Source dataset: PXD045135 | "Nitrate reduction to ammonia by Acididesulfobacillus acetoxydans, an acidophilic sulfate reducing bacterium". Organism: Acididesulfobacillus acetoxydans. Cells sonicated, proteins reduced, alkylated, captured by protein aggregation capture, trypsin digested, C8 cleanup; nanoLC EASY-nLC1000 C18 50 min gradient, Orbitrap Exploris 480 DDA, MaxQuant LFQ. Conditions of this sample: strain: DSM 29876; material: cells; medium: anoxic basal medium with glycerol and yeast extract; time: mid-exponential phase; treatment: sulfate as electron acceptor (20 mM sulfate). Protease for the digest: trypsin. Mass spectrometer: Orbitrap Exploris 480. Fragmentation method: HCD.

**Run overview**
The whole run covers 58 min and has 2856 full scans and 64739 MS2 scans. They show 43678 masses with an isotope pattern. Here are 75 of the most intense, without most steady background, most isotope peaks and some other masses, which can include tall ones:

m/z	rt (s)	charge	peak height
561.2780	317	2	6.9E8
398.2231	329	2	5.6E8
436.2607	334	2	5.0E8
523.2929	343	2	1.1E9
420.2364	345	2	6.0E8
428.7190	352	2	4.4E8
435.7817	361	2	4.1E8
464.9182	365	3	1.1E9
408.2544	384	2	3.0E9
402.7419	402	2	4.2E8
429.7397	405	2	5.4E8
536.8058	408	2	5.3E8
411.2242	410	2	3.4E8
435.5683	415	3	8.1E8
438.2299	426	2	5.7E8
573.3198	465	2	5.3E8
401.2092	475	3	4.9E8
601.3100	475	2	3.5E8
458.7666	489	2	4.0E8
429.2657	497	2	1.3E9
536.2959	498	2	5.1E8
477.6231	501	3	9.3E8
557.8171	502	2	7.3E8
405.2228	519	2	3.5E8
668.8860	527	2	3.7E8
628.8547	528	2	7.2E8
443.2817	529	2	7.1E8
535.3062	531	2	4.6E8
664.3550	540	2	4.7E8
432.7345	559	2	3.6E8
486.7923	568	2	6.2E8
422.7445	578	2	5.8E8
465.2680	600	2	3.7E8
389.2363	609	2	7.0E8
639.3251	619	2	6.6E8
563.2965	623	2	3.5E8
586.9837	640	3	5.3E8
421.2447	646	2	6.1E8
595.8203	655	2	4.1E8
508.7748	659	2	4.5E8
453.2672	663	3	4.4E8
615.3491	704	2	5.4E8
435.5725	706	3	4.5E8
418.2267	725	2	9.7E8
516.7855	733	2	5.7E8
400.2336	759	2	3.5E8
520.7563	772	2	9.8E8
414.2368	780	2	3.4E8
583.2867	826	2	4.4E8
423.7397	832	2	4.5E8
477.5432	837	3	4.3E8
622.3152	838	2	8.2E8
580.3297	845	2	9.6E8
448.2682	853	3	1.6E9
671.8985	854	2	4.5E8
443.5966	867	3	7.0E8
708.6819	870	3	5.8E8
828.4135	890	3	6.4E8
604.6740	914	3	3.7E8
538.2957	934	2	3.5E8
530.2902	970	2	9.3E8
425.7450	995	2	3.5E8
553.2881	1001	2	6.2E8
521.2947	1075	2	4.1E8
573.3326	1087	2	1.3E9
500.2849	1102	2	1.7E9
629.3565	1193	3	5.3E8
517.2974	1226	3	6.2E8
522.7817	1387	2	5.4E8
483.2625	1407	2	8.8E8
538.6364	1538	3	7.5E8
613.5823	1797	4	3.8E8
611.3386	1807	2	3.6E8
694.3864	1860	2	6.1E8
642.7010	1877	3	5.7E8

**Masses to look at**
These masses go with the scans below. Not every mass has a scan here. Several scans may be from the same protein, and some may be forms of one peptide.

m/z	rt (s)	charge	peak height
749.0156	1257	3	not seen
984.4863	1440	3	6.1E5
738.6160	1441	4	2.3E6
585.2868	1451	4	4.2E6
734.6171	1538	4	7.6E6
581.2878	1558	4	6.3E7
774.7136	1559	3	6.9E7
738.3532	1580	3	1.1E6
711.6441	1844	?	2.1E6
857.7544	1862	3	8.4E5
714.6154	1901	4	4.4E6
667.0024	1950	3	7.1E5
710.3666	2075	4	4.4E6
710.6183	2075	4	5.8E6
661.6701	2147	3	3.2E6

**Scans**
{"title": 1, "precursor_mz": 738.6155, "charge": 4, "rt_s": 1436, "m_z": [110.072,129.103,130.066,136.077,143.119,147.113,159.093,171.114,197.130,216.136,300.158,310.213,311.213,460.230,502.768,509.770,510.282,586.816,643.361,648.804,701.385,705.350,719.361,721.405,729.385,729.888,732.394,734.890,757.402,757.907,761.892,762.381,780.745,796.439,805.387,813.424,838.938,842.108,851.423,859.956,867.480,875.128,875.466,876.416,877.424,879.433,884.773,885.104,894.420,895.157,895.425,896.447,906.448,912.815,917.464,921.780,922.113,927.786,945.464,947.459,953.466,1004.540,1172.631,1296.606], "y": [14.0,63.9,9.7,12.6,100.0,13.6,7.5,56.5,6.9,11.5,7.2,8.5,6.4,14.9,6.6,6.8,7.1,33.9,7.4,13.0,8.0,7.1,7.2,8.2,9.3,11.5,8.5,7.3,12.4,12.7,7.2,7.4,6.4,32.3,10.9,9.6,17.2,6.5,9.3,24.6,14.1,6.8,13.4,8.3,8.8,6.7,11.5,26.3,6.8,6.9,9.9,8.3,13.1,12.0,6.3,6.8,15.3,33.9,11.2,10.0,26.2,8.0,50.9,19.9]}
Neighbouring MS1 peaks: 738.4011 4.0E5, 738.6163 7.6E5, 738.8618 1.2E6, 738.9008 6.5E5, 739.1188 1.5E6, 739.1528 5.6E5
Peptide matches:
- AVETGRM(ox)WVNDYNNLPAHAPFGGYKK: 90%
From: Aldehyde dehydrogenase B (DEACI_0771, A0A8S0WW96)
Fragment assignments:
H immonium 110.072
y1-H2O 129.103
Y immonium 136.077
a2 143.119
y1 147.113
W immonium 159.093
b2 171.114
b3 300.158
y9++ 502.768
y11++ 586.816
y12++ 643.361
y14++ 757.402
y14++ isotope 757.907
y7 796.439
y15++ 838.938
y8 867.480
y23+++ 884.773
y23+++ isotope 885.104
y16++ 896.447
y24+++ 927.786
b8 947.459
y17++ 953.466
y9 1004.540
y11 1172.631

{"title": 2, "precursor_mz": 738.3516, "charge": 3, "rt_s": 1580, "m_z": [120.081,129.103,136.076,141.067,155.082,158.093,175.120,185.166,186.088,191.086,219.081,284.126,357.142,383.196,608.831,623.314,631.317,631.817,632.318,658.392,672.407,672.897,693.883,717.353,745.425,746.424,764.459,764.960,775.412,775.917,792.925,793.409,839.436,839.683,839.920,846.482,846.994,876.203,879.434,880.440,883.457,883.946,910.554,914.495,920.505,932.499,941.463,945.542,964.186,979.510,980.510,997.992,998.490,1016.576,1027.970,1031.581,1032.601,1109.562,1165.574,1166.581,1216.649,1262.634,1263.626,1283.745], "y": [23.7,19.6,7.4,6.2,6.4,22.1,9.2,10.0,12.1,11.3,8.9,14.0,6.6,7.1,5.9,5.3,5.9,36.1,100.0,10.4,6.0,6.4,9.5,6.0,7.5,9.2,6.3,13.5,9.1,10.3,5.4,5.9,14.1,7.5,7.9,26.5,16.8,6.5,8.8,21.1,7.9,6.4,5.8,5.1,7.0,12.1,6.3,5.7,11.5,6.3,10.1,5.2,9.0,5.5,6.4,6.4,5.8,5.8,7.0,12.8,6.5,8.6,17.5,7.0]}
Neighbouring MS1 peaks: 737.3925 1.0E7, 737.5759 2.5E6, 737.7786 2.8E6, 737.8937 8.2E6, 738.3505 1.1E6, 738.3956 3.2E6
Peptide matches:
- M(ox)ANDSEYGLGGAVWTKDINR: 99%
From: Aldehyde dehydrogenase B (DEACI_0771, A0A8S0WW96)
Fragment assignments:
Y immonium 136.076
b2-CH4SO 155.082
y1-NH3 158.093
y1 175.120
a2 191.086
b2 219.081
y11++ 608.831
y13++ 693.883
y6 746.424
y14++ 775.412
y14++ isotope 775.917
y15++ 839.920
y16++ 883.457
y7-H2O 914.495
y7 932.499
y18++ 997.992
y18++ isotope 998.490
y8 1031.581
y11 1216.649

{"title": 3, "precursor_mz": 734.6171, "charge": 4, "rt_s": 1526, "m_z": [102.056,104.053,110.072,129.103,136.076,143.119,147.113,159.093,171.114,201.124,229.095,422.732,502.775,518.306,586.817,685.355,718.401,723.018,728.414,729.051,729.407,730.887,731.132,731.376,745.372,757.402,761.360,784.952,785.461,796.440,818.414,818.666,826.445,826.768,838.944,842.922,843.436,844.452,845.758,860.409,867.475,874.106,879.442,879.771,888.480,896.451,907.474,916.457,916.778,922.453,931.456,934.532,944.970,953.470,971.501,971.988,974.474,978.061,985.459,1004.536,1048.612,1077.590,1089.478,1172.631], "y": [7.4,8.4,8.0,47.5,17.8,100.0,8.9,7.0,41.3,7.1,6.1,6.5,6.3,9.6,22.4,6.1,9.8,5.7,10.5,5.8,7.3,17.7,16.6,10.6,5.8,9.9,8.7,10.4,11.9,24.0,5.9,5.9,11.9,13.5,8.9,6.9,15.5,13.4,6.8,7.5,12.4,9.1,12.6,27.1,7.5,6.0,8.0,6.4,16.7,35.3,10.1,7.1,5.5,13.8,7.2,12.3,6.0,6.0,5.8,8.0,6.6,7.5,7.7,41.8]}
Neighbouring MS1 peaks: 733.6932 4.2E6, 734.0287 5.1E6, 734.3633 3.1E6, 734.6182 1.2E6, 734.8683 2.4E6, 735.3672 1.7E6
Compared with scan 1, this peptide measures about 15.99 Da lighter. Recurring here: that scan's y9, y9++, y11, y11++, y14++, y15++, y16++ and y17++. Moved by the same mass, divided by the ion's charge: that scan's b8 to 931.456, y23+++ to 879.442, y24+++ to 922.453.
Peptide matches:
- AVETGRMWVNDYNNLPAHAPFGGYKK: 99%
From: Aldehyde dehydrogenase B (DEACI_0771, A0A8S0WW96)
Fragment assignments:
E immonium 102.056
M immonium 104.053
H immonium 110.072
y1-H2O 129.103
Y immonium 136.076
a2 143.119
y1 147.113
W immonium 159.093
b2 171.114
NN internal 229.095
y9++ 502.775
y11++ 586.817
b7 745.372
y14++ 757.402
y7 796.440
y15++ 838.944
y22+++ 845.758
y8 867.475
y23+++ 879.442
y23+++ isotope 879.771
y16++ 896.451
y24+++ 922.453
b8 931.456
y17-NH3++ 944.970
y17++ 953.470
y9 1004.536
y11 1172.631

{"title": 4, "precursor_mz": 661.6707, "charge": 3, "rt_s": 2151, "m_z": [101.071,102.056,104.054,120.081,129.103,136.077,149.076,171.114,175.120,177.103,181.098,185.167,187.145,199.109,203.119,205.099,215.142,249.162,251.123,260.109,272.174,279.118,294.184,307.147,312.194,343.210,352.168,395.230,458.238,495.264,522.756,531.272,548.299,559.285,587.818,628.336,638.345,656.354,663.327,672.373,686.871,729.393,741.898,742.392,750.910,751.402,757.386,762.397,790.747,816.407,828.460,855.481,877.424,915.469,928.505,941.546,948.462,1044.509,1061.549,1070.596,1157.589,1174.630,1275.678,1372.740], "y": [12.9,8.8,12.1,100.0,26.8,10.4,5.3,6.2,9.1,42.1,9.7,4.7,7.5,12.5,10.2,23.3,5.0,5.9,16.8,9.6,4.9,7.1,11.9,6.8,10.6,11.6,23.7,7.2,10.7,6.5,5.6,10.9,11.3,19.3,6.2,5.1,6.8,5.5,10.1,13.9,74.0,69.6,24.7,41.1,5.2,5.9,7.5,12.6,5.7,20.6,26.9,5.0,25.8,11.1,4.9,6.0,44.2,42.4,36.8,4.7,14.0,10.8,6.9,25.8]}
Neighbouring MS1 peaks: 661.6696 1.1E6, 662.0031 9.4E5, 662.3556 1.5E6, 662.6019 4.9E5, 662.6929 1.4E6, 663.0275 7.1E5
Peptide matches:
- GFFMQPTILADVDNKMR: 99%
From: Aldehyde dehydrogenase B (DEACI_0771, A0A8S0WW96)
Fragment assignments:
Q immonium 101.071
M immonium 104.054
F immonium 120.081
PT-CO internal 171.114
y1 175.120
a2 177.103
PT-H2O internal 181.098
TI-CO internal 187.145
PT internal 199.109
b2 205.099
TI internal 215.142
FM-CO internal 251.123
MQ internal 260.109
FM internal 279.118
PTI-H2O internal 294.184
PTI internal 312.194
b3 352.168
y9++ 531.272
y4 548.299
y10++ 587.818
y11++ 638.345
y5 663.327
y12++ 686.871
y13-H2O++ 741.898
y13-NH3++ 742.392
y6 762.397
y7 877.424
y8 948.462
y9 1061.549
y10 1174.630
y11 1275.678
y12 1372.740

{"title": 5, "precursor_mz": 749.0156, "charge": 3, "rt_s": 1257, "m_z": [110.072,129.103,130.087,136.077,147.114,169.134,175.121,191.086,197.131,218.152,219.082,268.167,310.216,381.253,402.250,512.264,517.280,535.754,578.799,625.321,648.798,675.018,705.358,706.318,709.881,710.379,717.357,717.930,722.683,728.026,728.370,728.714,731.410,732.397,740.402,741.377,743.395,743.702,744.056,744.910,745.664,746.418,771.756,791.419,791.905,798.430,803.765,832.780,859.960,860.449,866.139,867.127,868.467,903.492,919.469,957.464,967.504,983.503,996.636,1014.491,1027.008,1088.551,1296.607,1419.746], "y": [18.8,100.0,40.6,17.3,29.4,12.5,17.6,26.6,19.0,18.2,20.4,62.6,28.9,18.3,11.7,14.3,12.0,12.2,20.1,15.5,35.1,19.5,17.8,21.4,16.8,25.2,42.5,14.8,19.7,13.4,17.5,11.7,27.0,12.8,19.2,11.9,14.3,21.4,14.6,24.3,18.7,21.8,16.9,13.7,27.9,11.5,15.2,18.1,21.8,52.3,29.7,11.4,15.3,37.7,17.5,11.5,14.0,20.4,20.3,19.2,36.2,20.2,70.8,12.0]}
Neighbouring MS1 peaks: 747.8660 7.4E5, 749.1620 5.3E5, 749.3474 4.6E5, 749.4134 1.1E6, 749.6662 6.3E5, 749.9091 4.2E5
Peptide matches:
- M(ox)ANDSEYGLGGAVW(diox)TKDINR: 35%
- anything else: 65%
From: Aldehyde dehydrogenase B (DEACI_0771, A0A8S0WW96), if the peptide is right
Fragment assignments:
Y immonium 136.077
y1 175.121
a2 191.086
b2 219.082
y3 402.250
y4 517.280
y13++ 709.881
y13++ isotope 710.379
y6 746.418
y14++ 791.419

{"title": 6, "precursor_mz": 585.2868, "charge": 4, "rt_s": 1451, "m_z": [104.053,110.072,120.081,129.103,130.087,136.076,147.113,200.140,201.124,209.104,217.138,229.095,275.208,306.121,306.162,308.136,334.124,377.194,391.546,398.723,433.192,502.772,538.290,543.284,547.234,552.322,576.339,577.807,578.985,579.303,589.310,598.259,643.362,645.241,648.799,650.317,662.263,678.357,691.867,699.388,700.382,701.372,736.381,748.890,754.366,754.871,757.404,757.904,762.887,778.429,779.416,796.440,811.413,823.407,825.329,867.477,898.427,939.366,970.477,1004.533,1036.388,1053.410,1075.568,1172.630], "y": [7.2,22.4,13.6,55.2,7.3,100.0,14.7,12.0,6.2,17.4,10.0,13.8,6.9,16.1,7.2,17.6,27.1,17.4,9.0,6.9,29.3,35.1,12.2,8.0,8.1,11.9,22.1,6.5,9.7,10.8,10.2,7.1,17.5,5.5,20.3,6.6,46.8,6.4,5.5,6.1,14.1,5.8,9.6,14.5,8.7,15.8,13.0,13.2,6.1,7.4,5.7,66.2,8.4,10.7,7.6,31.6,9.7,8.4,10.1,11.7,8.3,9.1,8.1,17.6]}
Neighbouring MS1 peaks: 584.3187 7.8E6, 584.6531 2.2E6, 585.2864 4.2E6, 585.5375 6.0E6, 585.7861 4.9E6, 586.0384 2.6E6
Relative to scan 1, this peptide measures about 613.31 Da lighter. Recurring here: that scan's y1, y7, y8, y9, y9++, y11, y12++ and y14++.
Peptide matches:
- M(ox)WVNDYNNLPAHAPFGGYKK: 99%
From: Aldehyde dehydrogenase B (DEACI_0771, A0A8S0WW96)
Fragment assignments:
M immonium 104.053
H immonium 110.072
F immonium 120.081
y1-H2O 129.103
y1-NH3 130.087
Y immonium 136.076
y1 147.113
AH internal 209.104
NN internal 229.095
y2 275.208
b2 334.124
PAHA internal 377.194
y11+++ 391.546
y7++ 398.723
b3 433.192
y9++ 502.772
y10++ 538.290
b4 547.234
y5 552.322
y12++ 643.362
b5-NH3 645.241
b5 662.263
y13-NH3++ 691.867
y6 699.388
y13++ 700.382
y14-NH3++ 748.890
y14++ 757.404
y14++ isotope 757.904
y7-NH3 779.416
y7 796.440
b6 825.329
y8 867.477
b7 939.366
y9 1004.533
b8-NH3 1036.388
b8 1053.410
y10 1075.568
y11 1172.630
Another precursor seems to contribute: VTFSFAAGSQR [z=2] - b2 201.124, y6 589.310, y7 736.381, y8 823.407, y9 970.477

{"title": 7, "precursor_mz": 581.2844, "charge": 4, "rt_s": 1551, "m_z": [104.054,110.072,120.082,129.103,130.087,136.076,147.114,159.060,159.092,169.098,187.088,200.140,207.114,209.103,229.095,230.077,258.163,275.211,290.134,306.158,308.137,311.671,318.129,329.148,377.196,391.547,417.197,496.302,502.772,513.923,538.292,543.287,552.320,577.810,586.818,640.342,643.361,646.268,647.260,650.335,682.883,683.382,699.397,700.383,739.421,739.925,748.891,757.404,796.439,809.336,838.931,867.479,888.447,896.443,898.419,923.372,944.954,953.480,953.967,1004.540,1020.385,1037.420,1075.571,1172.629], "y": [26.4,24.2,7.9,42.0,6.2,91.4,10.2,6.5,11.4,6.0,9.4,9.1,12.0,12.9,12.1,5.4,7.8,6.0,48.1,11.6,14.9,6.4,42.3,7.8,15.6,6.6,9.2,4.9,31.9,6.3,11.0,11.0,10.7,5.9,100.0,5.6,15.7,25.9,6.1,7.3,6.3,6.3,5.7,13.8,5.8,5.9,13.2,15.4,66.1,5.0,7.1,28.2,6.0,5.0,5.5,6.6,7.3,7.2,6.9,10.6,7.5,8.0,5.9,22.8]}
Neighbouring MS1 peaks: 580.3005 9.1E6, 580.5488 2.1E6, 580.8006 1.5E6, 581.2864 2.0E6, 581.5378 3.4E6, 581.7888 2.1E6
Relative to scan 6, this peptide measures about 16.01 Da lighter. The peaks in common include scan 6's y9++, y10, y10++, y11, y11+++, y12++, y13++ and y14++. Shifted by that mass: that scan's b5 to 646.268, b6 to 809.336, b7 to 923.372, b8 to 1037.420.
Peptide matches:
- MWVNDYNNLPAHAPFGGYKK: 99%
From: Aldehyde dehydrogenase B (DEACI_0771, A0A8S0WW96)
Fragment assignments:
M immonium 104.054
H immonium 110.072
F immonium 120.082
y1-H2O 129.103
y1-NH3 130.087
Y immonium 136.076
y1 147.114
W immonium 159.092
PA internal 169.098
AH internal 209.103
NN internal 229.095
ND internal 230.077
y2 275.211
a2 290.134
PAH internal 306.158
b2 318.129
VND internal 329.148
PAHA internal 377.196
y11+++ 391.547
b3 417.197
y9++ 502.772
y10++ 538.292
y5 552.320
y11++ 586.818
y12++ 643.361
b5 646.268
PFGGYK internal 650.335
y13++ 700.383
y14-NH3++ 748.891
y14++ 757.404
y7 796.439
b6 809.336
y15++ 838.931
y8 867.479
y16++ 896.443
b7 923.372
y17-NH3++ 944.954
y17++ 953.480
y9 1004.540
b8-NH3 1020.385
b8 1037.420
y10 1075.571
y11 1172.629

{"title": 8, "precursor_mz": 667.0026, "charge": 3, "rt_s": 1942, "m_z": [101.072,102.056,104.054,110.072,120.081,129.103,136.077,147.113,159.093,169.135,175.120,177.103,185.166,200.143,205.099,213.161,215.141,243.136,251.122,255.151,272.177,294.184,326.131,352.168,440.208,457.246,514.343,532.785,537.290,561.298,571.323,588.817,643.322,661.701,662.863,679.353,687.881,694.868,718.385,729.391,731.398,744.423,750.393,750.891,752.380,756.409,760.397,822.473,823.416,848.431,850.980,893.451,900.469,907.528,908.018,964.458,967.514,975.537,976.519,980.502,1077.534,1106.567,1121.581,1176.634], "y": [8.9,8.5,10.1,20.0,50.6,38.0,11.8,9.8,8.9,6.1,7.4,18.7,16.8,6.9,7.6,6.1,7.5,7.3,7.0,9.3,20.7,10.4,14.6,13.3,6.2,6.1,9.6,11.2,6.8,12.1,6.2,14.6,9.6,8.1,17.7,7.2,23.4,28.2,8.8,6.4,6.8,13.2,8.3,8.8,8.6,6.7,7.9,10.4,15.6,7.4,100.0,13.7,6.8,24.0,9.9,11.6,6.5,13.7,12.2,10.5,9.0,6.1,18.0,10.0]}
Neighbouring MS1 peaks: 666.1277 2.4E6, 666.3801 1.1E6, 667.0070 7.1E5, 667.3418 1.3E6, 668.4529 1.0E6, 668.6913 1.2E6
Relative to scan 4, the neutral mass is about 16.00 Da heavier. Recurring here: that scan's b2, b3 and y1. Shifted by that mass, divided by the ion's charge: scan 4's y8 to 964.458, y9 to 1077.534, y12++ to 694.868.
Peptide matches:
- GFFMQPTILADVDNKM(ox)R: 90%
From: Aldehyde dehydrogenase B (DEACI_0771, A0A8S0WW96)
Fragment assignments:
Q immonium 101.072
M immonium 104.054
F immonium 120.081
y1 175.120
a2 177.103
b2 205.099
b3 352.168
y12++ 694.868
y8 964.458
y9 1077.534
b10 1106.567
Another precursor seems to contribute: MGHIELAAPVSHIWYFK [z=3] - y1 147.113, y2 294.184, b3 326.131, y3 457.246, b7 752.380, y5 756.409, b8 823.416, y7 980.502, y9 1176.634

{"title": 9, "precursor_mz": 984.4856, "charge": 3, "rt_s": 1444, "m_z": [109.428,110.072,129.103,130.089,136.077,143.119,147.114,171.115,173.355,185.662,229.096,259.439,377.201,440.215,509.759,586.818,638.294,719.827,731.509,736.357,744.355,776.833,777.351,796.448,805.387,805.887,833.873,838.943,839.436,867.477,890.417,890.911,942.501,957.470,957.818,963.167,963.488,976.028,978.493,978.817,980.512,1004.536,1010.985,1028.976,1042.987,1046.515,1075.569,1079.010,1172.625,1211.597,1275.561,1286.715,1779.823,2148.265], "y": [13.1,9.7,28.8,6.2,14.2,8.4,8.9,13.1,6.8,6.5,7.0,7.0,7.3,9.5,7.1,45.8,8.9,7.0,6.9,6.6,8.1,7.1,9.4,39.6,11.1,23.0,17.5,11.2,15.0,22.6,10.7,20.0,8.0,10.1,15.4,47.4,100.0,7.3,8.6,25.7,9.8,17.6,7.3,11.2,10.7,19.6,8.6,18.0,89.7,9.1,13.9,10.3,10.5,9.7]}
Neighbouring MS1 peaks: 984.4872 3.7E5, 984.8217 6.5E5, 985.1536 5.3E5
The same neutral mass as scan 1, in a different charge state and at about the same time. Shared peaks include scan 1's b2, y1, y7, y8, y9, y11, y11++ and y15++.
Peptide matches:
- AVETGRM(ox)WVNDYNNLPAHAPFGGYKK: 90%
From: Aldehyde dehydrogenase B (DEACI_0771, A0A8S0WW96)
Fragment assignments:
H immonium 110.072
y1-H2O 129.103
y1-NH3 130.089
Y immonium 136.077
a2 143.119
y1 147.114
b2 171.115
NN internal 229.096
b5-H2O 440.215
y11++ 586.818
b11++ 638.294
b12++ 719.827
y7 796.448
b14++ 833.873
y15++ 838.943
y8 867.477
b15++ 890.417
b15++ isotope 890.911
precursor-H2O+++ 978.493
precursor-NH3+++ 978.817
y9 1004.536
b18++ 1042.987
b9 1046.515
y10 1075.569
y11 1172.625
b15 1779.823

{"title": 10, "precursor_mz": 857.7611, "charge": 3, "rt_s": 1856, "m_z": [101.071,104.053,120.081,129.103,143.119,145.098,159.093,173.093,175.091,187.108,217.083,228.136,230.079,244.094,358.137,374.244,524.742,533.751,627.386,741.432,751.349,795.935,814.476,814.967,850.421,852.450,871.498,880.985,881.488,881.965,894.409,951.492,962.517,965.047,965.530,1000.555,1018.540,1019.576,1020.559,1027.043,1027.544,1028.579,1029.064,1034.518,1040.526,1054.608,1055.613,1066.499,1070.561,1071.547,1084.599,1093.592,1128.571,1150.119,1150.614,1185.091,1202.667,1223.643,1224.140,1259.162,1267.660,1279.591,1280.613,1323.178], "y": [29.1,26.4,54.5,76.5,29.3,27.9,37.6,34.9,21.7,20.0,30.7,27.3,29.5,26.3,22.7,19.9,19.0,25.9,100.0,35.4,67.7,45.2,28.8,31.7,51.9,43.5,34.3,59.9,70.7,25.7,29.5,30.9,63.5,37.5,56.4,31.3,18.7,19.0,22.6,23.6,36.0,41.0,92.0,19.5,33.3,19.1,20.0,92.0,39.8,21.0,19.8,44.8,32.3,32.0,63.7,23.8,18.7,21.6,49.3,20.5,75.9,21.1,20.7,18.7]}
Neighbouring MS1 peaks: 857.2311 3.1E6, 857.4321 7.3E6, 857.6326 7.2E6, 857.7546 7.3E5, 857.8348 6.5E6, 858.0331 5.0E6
Peptide matches:
- MANDSEYGLGGAVWTKDINRAFR: 90%
From: Aldehyde dehydrogenase B (DEACI_0771, A0A8S0WW96)
Fragment assignments:
M immonium 104.053
F immonium 120.081
W immonium 159.093
a2 175.091
y14++ 795.935
y16++ 880.985
y16++ isotope 881.488
y17++ 962.517
y18-NH3++ 1018.540
y8 1019.576
y18++ 1027.043
y18++ isotope 1027.544
y19++ 1070.561
y21++ 1185.091
Another precursor seems to contribute: ATFKDGMVTDVGGINDQSFNEGAWNGLQKFGQKNPGVQVK [z=5] - b2 173.093, y3 374.244, y6 627.386, y7 741.432, b7 751.349, b8 850.421, y10 1054.608, b10 1066.499

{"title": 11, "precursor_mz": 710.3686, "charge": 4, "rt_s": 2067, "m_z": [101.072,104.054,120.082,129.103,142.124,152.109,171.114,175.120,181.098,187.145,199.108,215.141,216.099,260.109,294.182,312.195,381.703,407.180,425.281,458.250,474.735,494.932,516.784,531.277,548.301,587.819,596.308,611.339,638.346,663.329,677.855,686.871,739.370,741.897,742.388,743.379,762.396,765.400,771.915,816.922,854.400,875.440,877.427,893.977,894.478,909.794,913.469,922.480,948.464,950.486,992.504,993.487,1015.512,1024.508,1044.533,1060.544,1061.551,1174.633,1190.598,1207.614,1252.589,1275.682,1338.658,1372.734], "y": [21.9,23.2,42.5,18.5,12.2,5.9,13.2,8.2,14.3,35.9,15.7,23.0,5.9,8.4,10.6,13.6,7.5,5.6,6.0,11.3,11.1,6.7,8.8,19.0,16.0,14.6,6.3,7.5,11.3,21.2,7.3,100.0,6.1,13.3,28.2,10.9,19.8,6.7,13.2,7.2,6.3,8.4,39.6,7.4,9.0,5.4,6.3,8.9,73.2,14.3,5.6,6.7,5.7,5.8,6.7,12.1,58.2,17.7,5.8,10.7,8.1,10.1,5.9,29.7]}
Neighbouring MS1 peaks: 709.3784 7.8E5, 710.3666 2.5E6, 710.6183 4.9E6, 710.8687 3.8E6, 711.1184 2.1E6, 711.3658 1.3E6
Against scan 4, the neutral mass is about 855.46 Da heavier. Shared peaks include that scan's y9, y9++, y10, y10++, y11, y11++, y12 and y12++. Moved by the same mass: that scan's b2 to 1060.544 (b10 here), b3 to 1207.614 (b11 here).
Peptide matches:
- LTNNGLDKGFFMQPTILADVDNKMR: 99%
From: Aldehyde dehydrogenase B (DEACI_0771, A0A8S0WW96)
Fragment assignments:
Q immonium 101.072
M immonium 104.054
F immonium 120.082
GL internal 171.114
y1 175.120
PT-H2O internal 181.098
a2 187.145
PT internal 199.108
b2 215.141
TN internal 216.099
MQ internal 260.109
PTI-H2O internal 294.182
PTI internal 312.195
y6++ 381.703
FMQ internal 407.180
PTIL internal 425.281
y12+++ 458.250
y8++ 474.735
y9++ 531.277
y4 548.301
y10++ 587.819
b6-NH3 596.308
y11++ 638.346
y5 663.329
y12++ 686.871
y13-H2O++ 741.897
y13-NH3++ 742.388
y6 762.396
y23+++ 875.440
y7 877.427
y8 948.464
b10 1060.544
y9 1061.551
y10 1174.633
b11-NH3 1190.598
b11 1207.614
y11 1275.682
b12 1338.658
y12 1372.734

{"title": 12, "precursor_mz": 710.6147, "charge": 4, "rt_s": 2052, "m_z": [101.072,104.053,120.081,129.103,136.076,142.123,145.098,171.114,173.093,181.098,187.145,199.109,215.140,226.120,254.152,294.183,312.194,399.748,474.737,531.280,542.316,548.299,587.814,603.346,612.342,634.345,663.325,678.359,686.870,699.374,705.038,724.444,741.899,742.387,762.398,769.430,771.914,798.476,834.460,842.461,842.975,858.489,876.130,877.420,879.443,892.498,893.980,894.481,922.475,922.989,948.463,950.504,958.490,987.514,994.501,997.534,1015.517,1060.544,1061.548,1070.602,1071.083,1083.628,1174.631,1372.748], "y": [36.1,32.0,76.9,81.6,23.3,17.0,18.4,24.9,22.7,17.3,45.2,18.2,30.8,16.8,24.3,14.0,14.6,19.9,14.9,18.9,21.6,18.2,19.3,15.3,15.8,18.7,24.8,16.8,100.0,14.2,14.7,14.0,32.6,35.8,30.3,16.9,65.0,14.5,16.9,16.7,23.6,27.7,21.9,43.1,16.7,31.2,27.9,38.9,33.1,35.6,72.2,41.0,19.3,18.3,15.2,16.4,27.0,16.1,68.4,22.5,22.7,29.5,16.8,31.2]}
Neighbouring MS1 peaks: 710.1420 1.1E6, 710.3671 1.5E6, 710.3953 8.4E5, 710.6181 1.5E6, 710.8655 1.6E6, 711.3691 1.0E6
Peptide matches:
- LTNNGLDKGFFMQPTILADVDNKMR with an M+1 precursor: 55%
- LTNN(deam)GLDKGFFMQPTILADVDNKMR: 20%
- LTNNGLDKGFFMQ(deam)PTILADVDNKMR: 15%
- anything else: 10%
From: Aldehyde dehydrogenase B (DEACI_0771, A0A8S0WW96)
Fragment assignments (top candidate):
Q immonium 101.072
M immonium 104.053
F immonium 120.081
GL internal 171.114
PT-H2O internal 181.098
a2 187.145
PT internal 199.109
b2 215.140
QP internal 226.120
PTI-H2O internal 294.183
PTI internal 312.194
y8++ 474.737
y9++ 531.280
y4 548.299
y10++ 587.814
y5 663.325
y12-NH3++ 678.359
y12++ 686.870
y13-H2O++ 741.899
y13-NH3++ 742.387
y6 762.398
y7 877.420
y8 948.463
b10 1060.544
y9 1061.548
y10 1174.631
y12 1372.748

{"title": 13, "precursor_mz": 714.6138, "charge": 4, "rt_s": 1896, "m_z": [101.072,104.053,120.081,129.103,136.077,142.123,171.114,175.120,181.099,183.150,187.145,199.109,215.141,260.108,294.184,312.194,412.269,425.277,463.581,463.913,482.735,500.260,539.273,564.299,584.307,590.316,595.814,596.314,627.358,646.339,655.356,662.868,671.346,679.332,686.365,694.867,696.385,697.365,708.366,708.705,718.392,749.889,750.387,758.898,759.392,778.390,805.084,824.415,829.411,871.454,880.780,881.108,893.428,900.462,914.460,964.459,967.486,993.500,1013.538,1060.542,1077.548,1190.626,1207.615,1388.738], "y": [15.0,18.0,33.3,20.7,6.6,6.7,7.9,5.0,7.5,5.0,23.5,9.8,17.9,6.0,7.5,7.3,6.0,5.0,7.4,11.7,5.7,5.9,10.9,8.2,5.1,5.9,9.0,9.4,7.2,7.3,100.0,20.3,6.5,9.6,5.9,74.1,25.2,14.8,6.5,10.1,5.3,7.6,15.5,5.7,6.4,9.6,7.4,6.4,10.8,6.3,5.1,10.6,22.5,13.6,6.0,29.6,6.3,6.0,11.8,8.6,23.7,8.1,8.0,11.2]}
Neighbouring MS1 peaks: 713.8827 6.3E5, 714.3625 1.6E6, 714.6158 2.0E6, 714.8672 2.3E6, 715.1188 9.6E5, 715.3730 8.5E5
Peptide matches:
- LTNNGLDKGFFMQPTILADVDNKM(ox)R with an M+1 precursor: 65%
- LTNN(deam)GLDKGFFMQPTILADVDNKM(ox)R: 15%
- anything else: 20%
From: Aldehyde dehydrogenase B (DEACI_0771, A0A8S0WW96)
Fragment assignments (top candidate):
Q immonium 101.072
M immonium 104.053
F immonium 120.081
GL internal 171.114
y1 175.120
PT-H2O internal 181.099
a2 187.145
PT internal 199.109
b2 215.141
MQ internal 260.108
PTI-H2O internal 294.184
PTI internal 312.194
PTIL internal 425.277
y12+++ 463.581
y12+++ isotope 463.913
y8++ 482.735
y9++ 539.273
y4 564.299
y10++ 595.814
b6-NH3 596.314
y11++ 646.339
y12-CH4SO++ 662.868
y5 679.332
y12-NH3++ 686.365
y12++ 694.867
y13-H2O++ 749.889
y13-NH3++ 750.387
y13++ 758.898
y6 778.390
y14++ 824.415
y23+++ 880.780
y23+++ isotope 881.108
y7 893.428
y8-CH4SO 900.462
y24+++ 914.460
y8 964.459
y9-CH4SO 1013.538
b10 1060.542
y9 1077.548
y10 1190.626
b11 1207.615
y12 1388.738

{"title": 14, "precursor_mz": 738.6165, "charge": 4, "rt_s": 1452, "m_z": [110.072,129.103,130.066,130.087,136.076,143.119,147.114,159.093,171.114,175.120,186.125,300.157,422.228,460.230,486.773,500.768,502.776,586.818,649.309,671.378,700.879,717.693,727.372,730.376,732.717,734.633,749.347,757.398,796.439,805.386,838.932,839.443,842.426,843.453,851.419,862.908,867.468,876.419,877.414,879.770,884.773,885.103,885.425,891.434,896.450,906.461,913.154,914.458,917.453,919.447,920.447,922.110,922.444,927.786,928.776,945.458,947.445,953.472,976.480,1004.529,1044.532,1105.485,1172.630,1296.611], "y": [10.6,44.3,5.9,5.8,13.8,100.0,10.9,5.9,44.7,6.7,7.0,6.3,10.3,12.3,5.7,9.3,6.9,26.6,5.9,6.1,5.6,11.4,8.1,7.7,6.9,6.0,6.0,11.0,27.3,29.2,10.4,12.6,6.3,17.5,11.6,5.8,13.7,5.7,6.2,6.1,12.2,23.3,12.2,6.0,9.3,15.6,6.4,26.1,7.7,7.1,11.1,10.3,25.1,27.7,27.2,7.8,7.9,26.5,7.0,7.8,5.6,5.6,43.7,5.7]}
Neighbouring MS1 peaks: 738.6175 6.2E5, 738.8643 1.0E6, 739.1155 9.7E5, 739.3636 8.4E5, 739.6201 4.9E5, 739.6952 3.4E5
The same neutral mass as scan 9, at another charge and at about the same time. The peaks in common include that scan's b2, y1, y7, y8, y9, y11, y11++ and y15++.
Peptide matches:
- AVETGRM(ox)WVNDYNNLPAHAPFGGYKK: 90%
From: Aldehyde dehydrogenase B (DEACI_0771, A0A8S0WW96)
Fragment assignments:
H immonium 110.072
y1-H2O 129.103
y1-NH3 130.087
Y immonium 136.076
a2 143.119
y1 147.114
W immonium 159.093
b2 171.114
b3 300.157
y9++ 502.776
y11++ 586.818
y14++ 757.398
y7 796.439
y15++ 838.932
y8 867.468
y23+++ 884.773
y23+++ isotope 885.103
y16++ 896.450
a8 919.447
y24+++ 927.786
b8 947.445
y17++ 953.472
y9 1004.529
y11 1172.630

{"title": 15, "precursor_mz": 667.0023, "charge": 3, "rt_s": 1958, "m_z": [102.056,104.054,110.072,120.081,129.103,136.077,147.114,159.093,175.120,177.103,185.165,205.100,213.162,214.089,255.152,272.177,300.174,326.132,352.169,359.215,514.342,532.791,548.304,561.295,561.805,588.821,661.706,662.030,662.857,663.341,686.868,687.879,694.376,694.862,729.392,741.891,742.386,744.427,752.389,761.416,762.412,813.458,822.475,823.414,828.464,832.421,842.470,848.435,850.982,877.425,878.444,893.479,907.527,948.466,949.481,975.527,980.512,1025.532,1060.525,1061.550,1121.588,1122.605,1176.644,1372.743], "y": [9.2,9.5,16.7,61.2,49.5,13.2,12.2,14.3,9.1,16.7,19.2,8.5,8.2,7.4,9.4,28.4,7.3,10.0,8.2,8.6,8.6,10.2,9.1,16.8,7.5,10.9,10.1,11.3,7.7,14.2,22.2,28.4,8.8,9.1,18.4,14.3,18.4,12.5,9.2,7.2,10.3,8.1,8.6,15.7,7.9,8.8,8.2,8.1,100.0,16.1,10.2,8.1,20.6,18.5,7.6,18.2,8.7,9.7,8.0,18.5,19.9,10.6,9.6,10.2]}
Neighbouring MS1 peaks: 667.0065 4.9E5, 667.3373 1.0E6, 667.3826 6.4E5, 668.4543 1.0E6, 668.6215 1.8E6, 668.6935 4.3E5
Same precursor as scan 8 and at about the same time. A modification may sit on another residue here, which would move the fragments between the two sites. The peaks in common include that scan's b2, b3 and y1.
Peptide matches:
- GFFM(ox)QPTILADVDNKMR: 99%
From: Aldehyde dehydrogenase B (DEACI_0771, A0A8S0WW96)
Fragment assignments:
M immonium 104.054
F immonium 120.081
y1 175.120
a2 177.103
b2 205.100
b3 352.169
y4 548.304
y5 663.341
y12++ 686.868
y13-H2O++ 741.891
y13-NH3++ 742.386
y6 762.412
y7 877.425
y8 948.466
y9 1061.550
y12 1372.743

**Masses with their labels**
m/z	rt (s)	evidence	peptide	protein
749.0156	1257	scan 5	M(ox)ANDSEYGLGGAVW(diox)TKDINR (only a guess)	Aldehyde dehydrogenase B (A0A8S0WW96), if the peptide is right
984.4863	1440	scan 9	AVETGRM(ox)WVNDYNNLPAHAPFGGYKK	Aldehyde dehydrogenase B (A0A8S0WW96)
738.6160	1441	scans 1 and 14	AVETGRM(ox)WVNDYNNLPAHAPFGGYKK	Aldehyde dehydrogenase B (A0A8S0WW96)
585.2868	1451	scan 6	M(ox)WVNDYNNLPAHAPFGGYKK	Aldehyde dehydrogenase B (A0A8S0WW96)
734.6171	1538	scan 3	AVETGRMWVNDYNNLPAHAPFGGYKK	Aldehyde dehydrogenase B (A0A8S0WW96)
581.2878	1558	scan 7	MWVNDYNNLPAHAPFGGYKK	Aldehyde dehydrogenase B (A0A8S0WW96)
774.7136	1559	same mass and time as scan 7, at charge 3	MWVNDYNNLPAHAPFGGYKK	Aldehyde dehydrogenase B (A0A8S0WW96)
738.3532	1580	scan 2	M(ox)ANDSEYGLGGAVWTKDINR	Aldehyde dehydrogenase B (A0A8S0WW96)
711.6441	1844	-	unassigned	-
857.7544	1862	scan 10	MANDSEYGLGGAVWTKDINRAFR	Aldehyde dehydrogenase B (A0A8S0WW96)
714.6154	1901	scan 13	LTNNGLDKGFFMQPTILADVDNKM(ox)R with an M+1 precursor (modification uncertain)	Aldehyde dehydrogenase B (A0A8S0WW96)
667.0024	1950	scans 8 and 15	GFFM(ox)QPTILADVDNKMR	Aldehyde dehydrogenase B (A0A8S0WW96)
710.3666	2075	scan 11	LTNNGLDKGFFMQPTILADVDNKMR	Aldehyde dehydrogenase B (A0A8S0WW96)
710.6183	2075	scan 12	LTNNGLDKGFFMQPTILADVDNKMR with an M+1 precursor (modification uncertain)	Aldehyde dehydrogenase B (A0A8S0WW96)
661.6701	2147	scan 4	GFFMQPTILADVDNKMR	Aldehyde dehydrogenase B (A0A8S0WW96)

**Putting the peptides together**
- Scans 1, 2, 3, 4, 6, 7, 8, 9, 10, 11, 12, 13, 14 and 15: 6 peptides of Aldehyde dehydrogenase B (DEACI_0771, A0A8S0WW96). These scans cover residues 358-382, 407-429 and 433-458 of its 491 residues. Scan 5 may belong here too.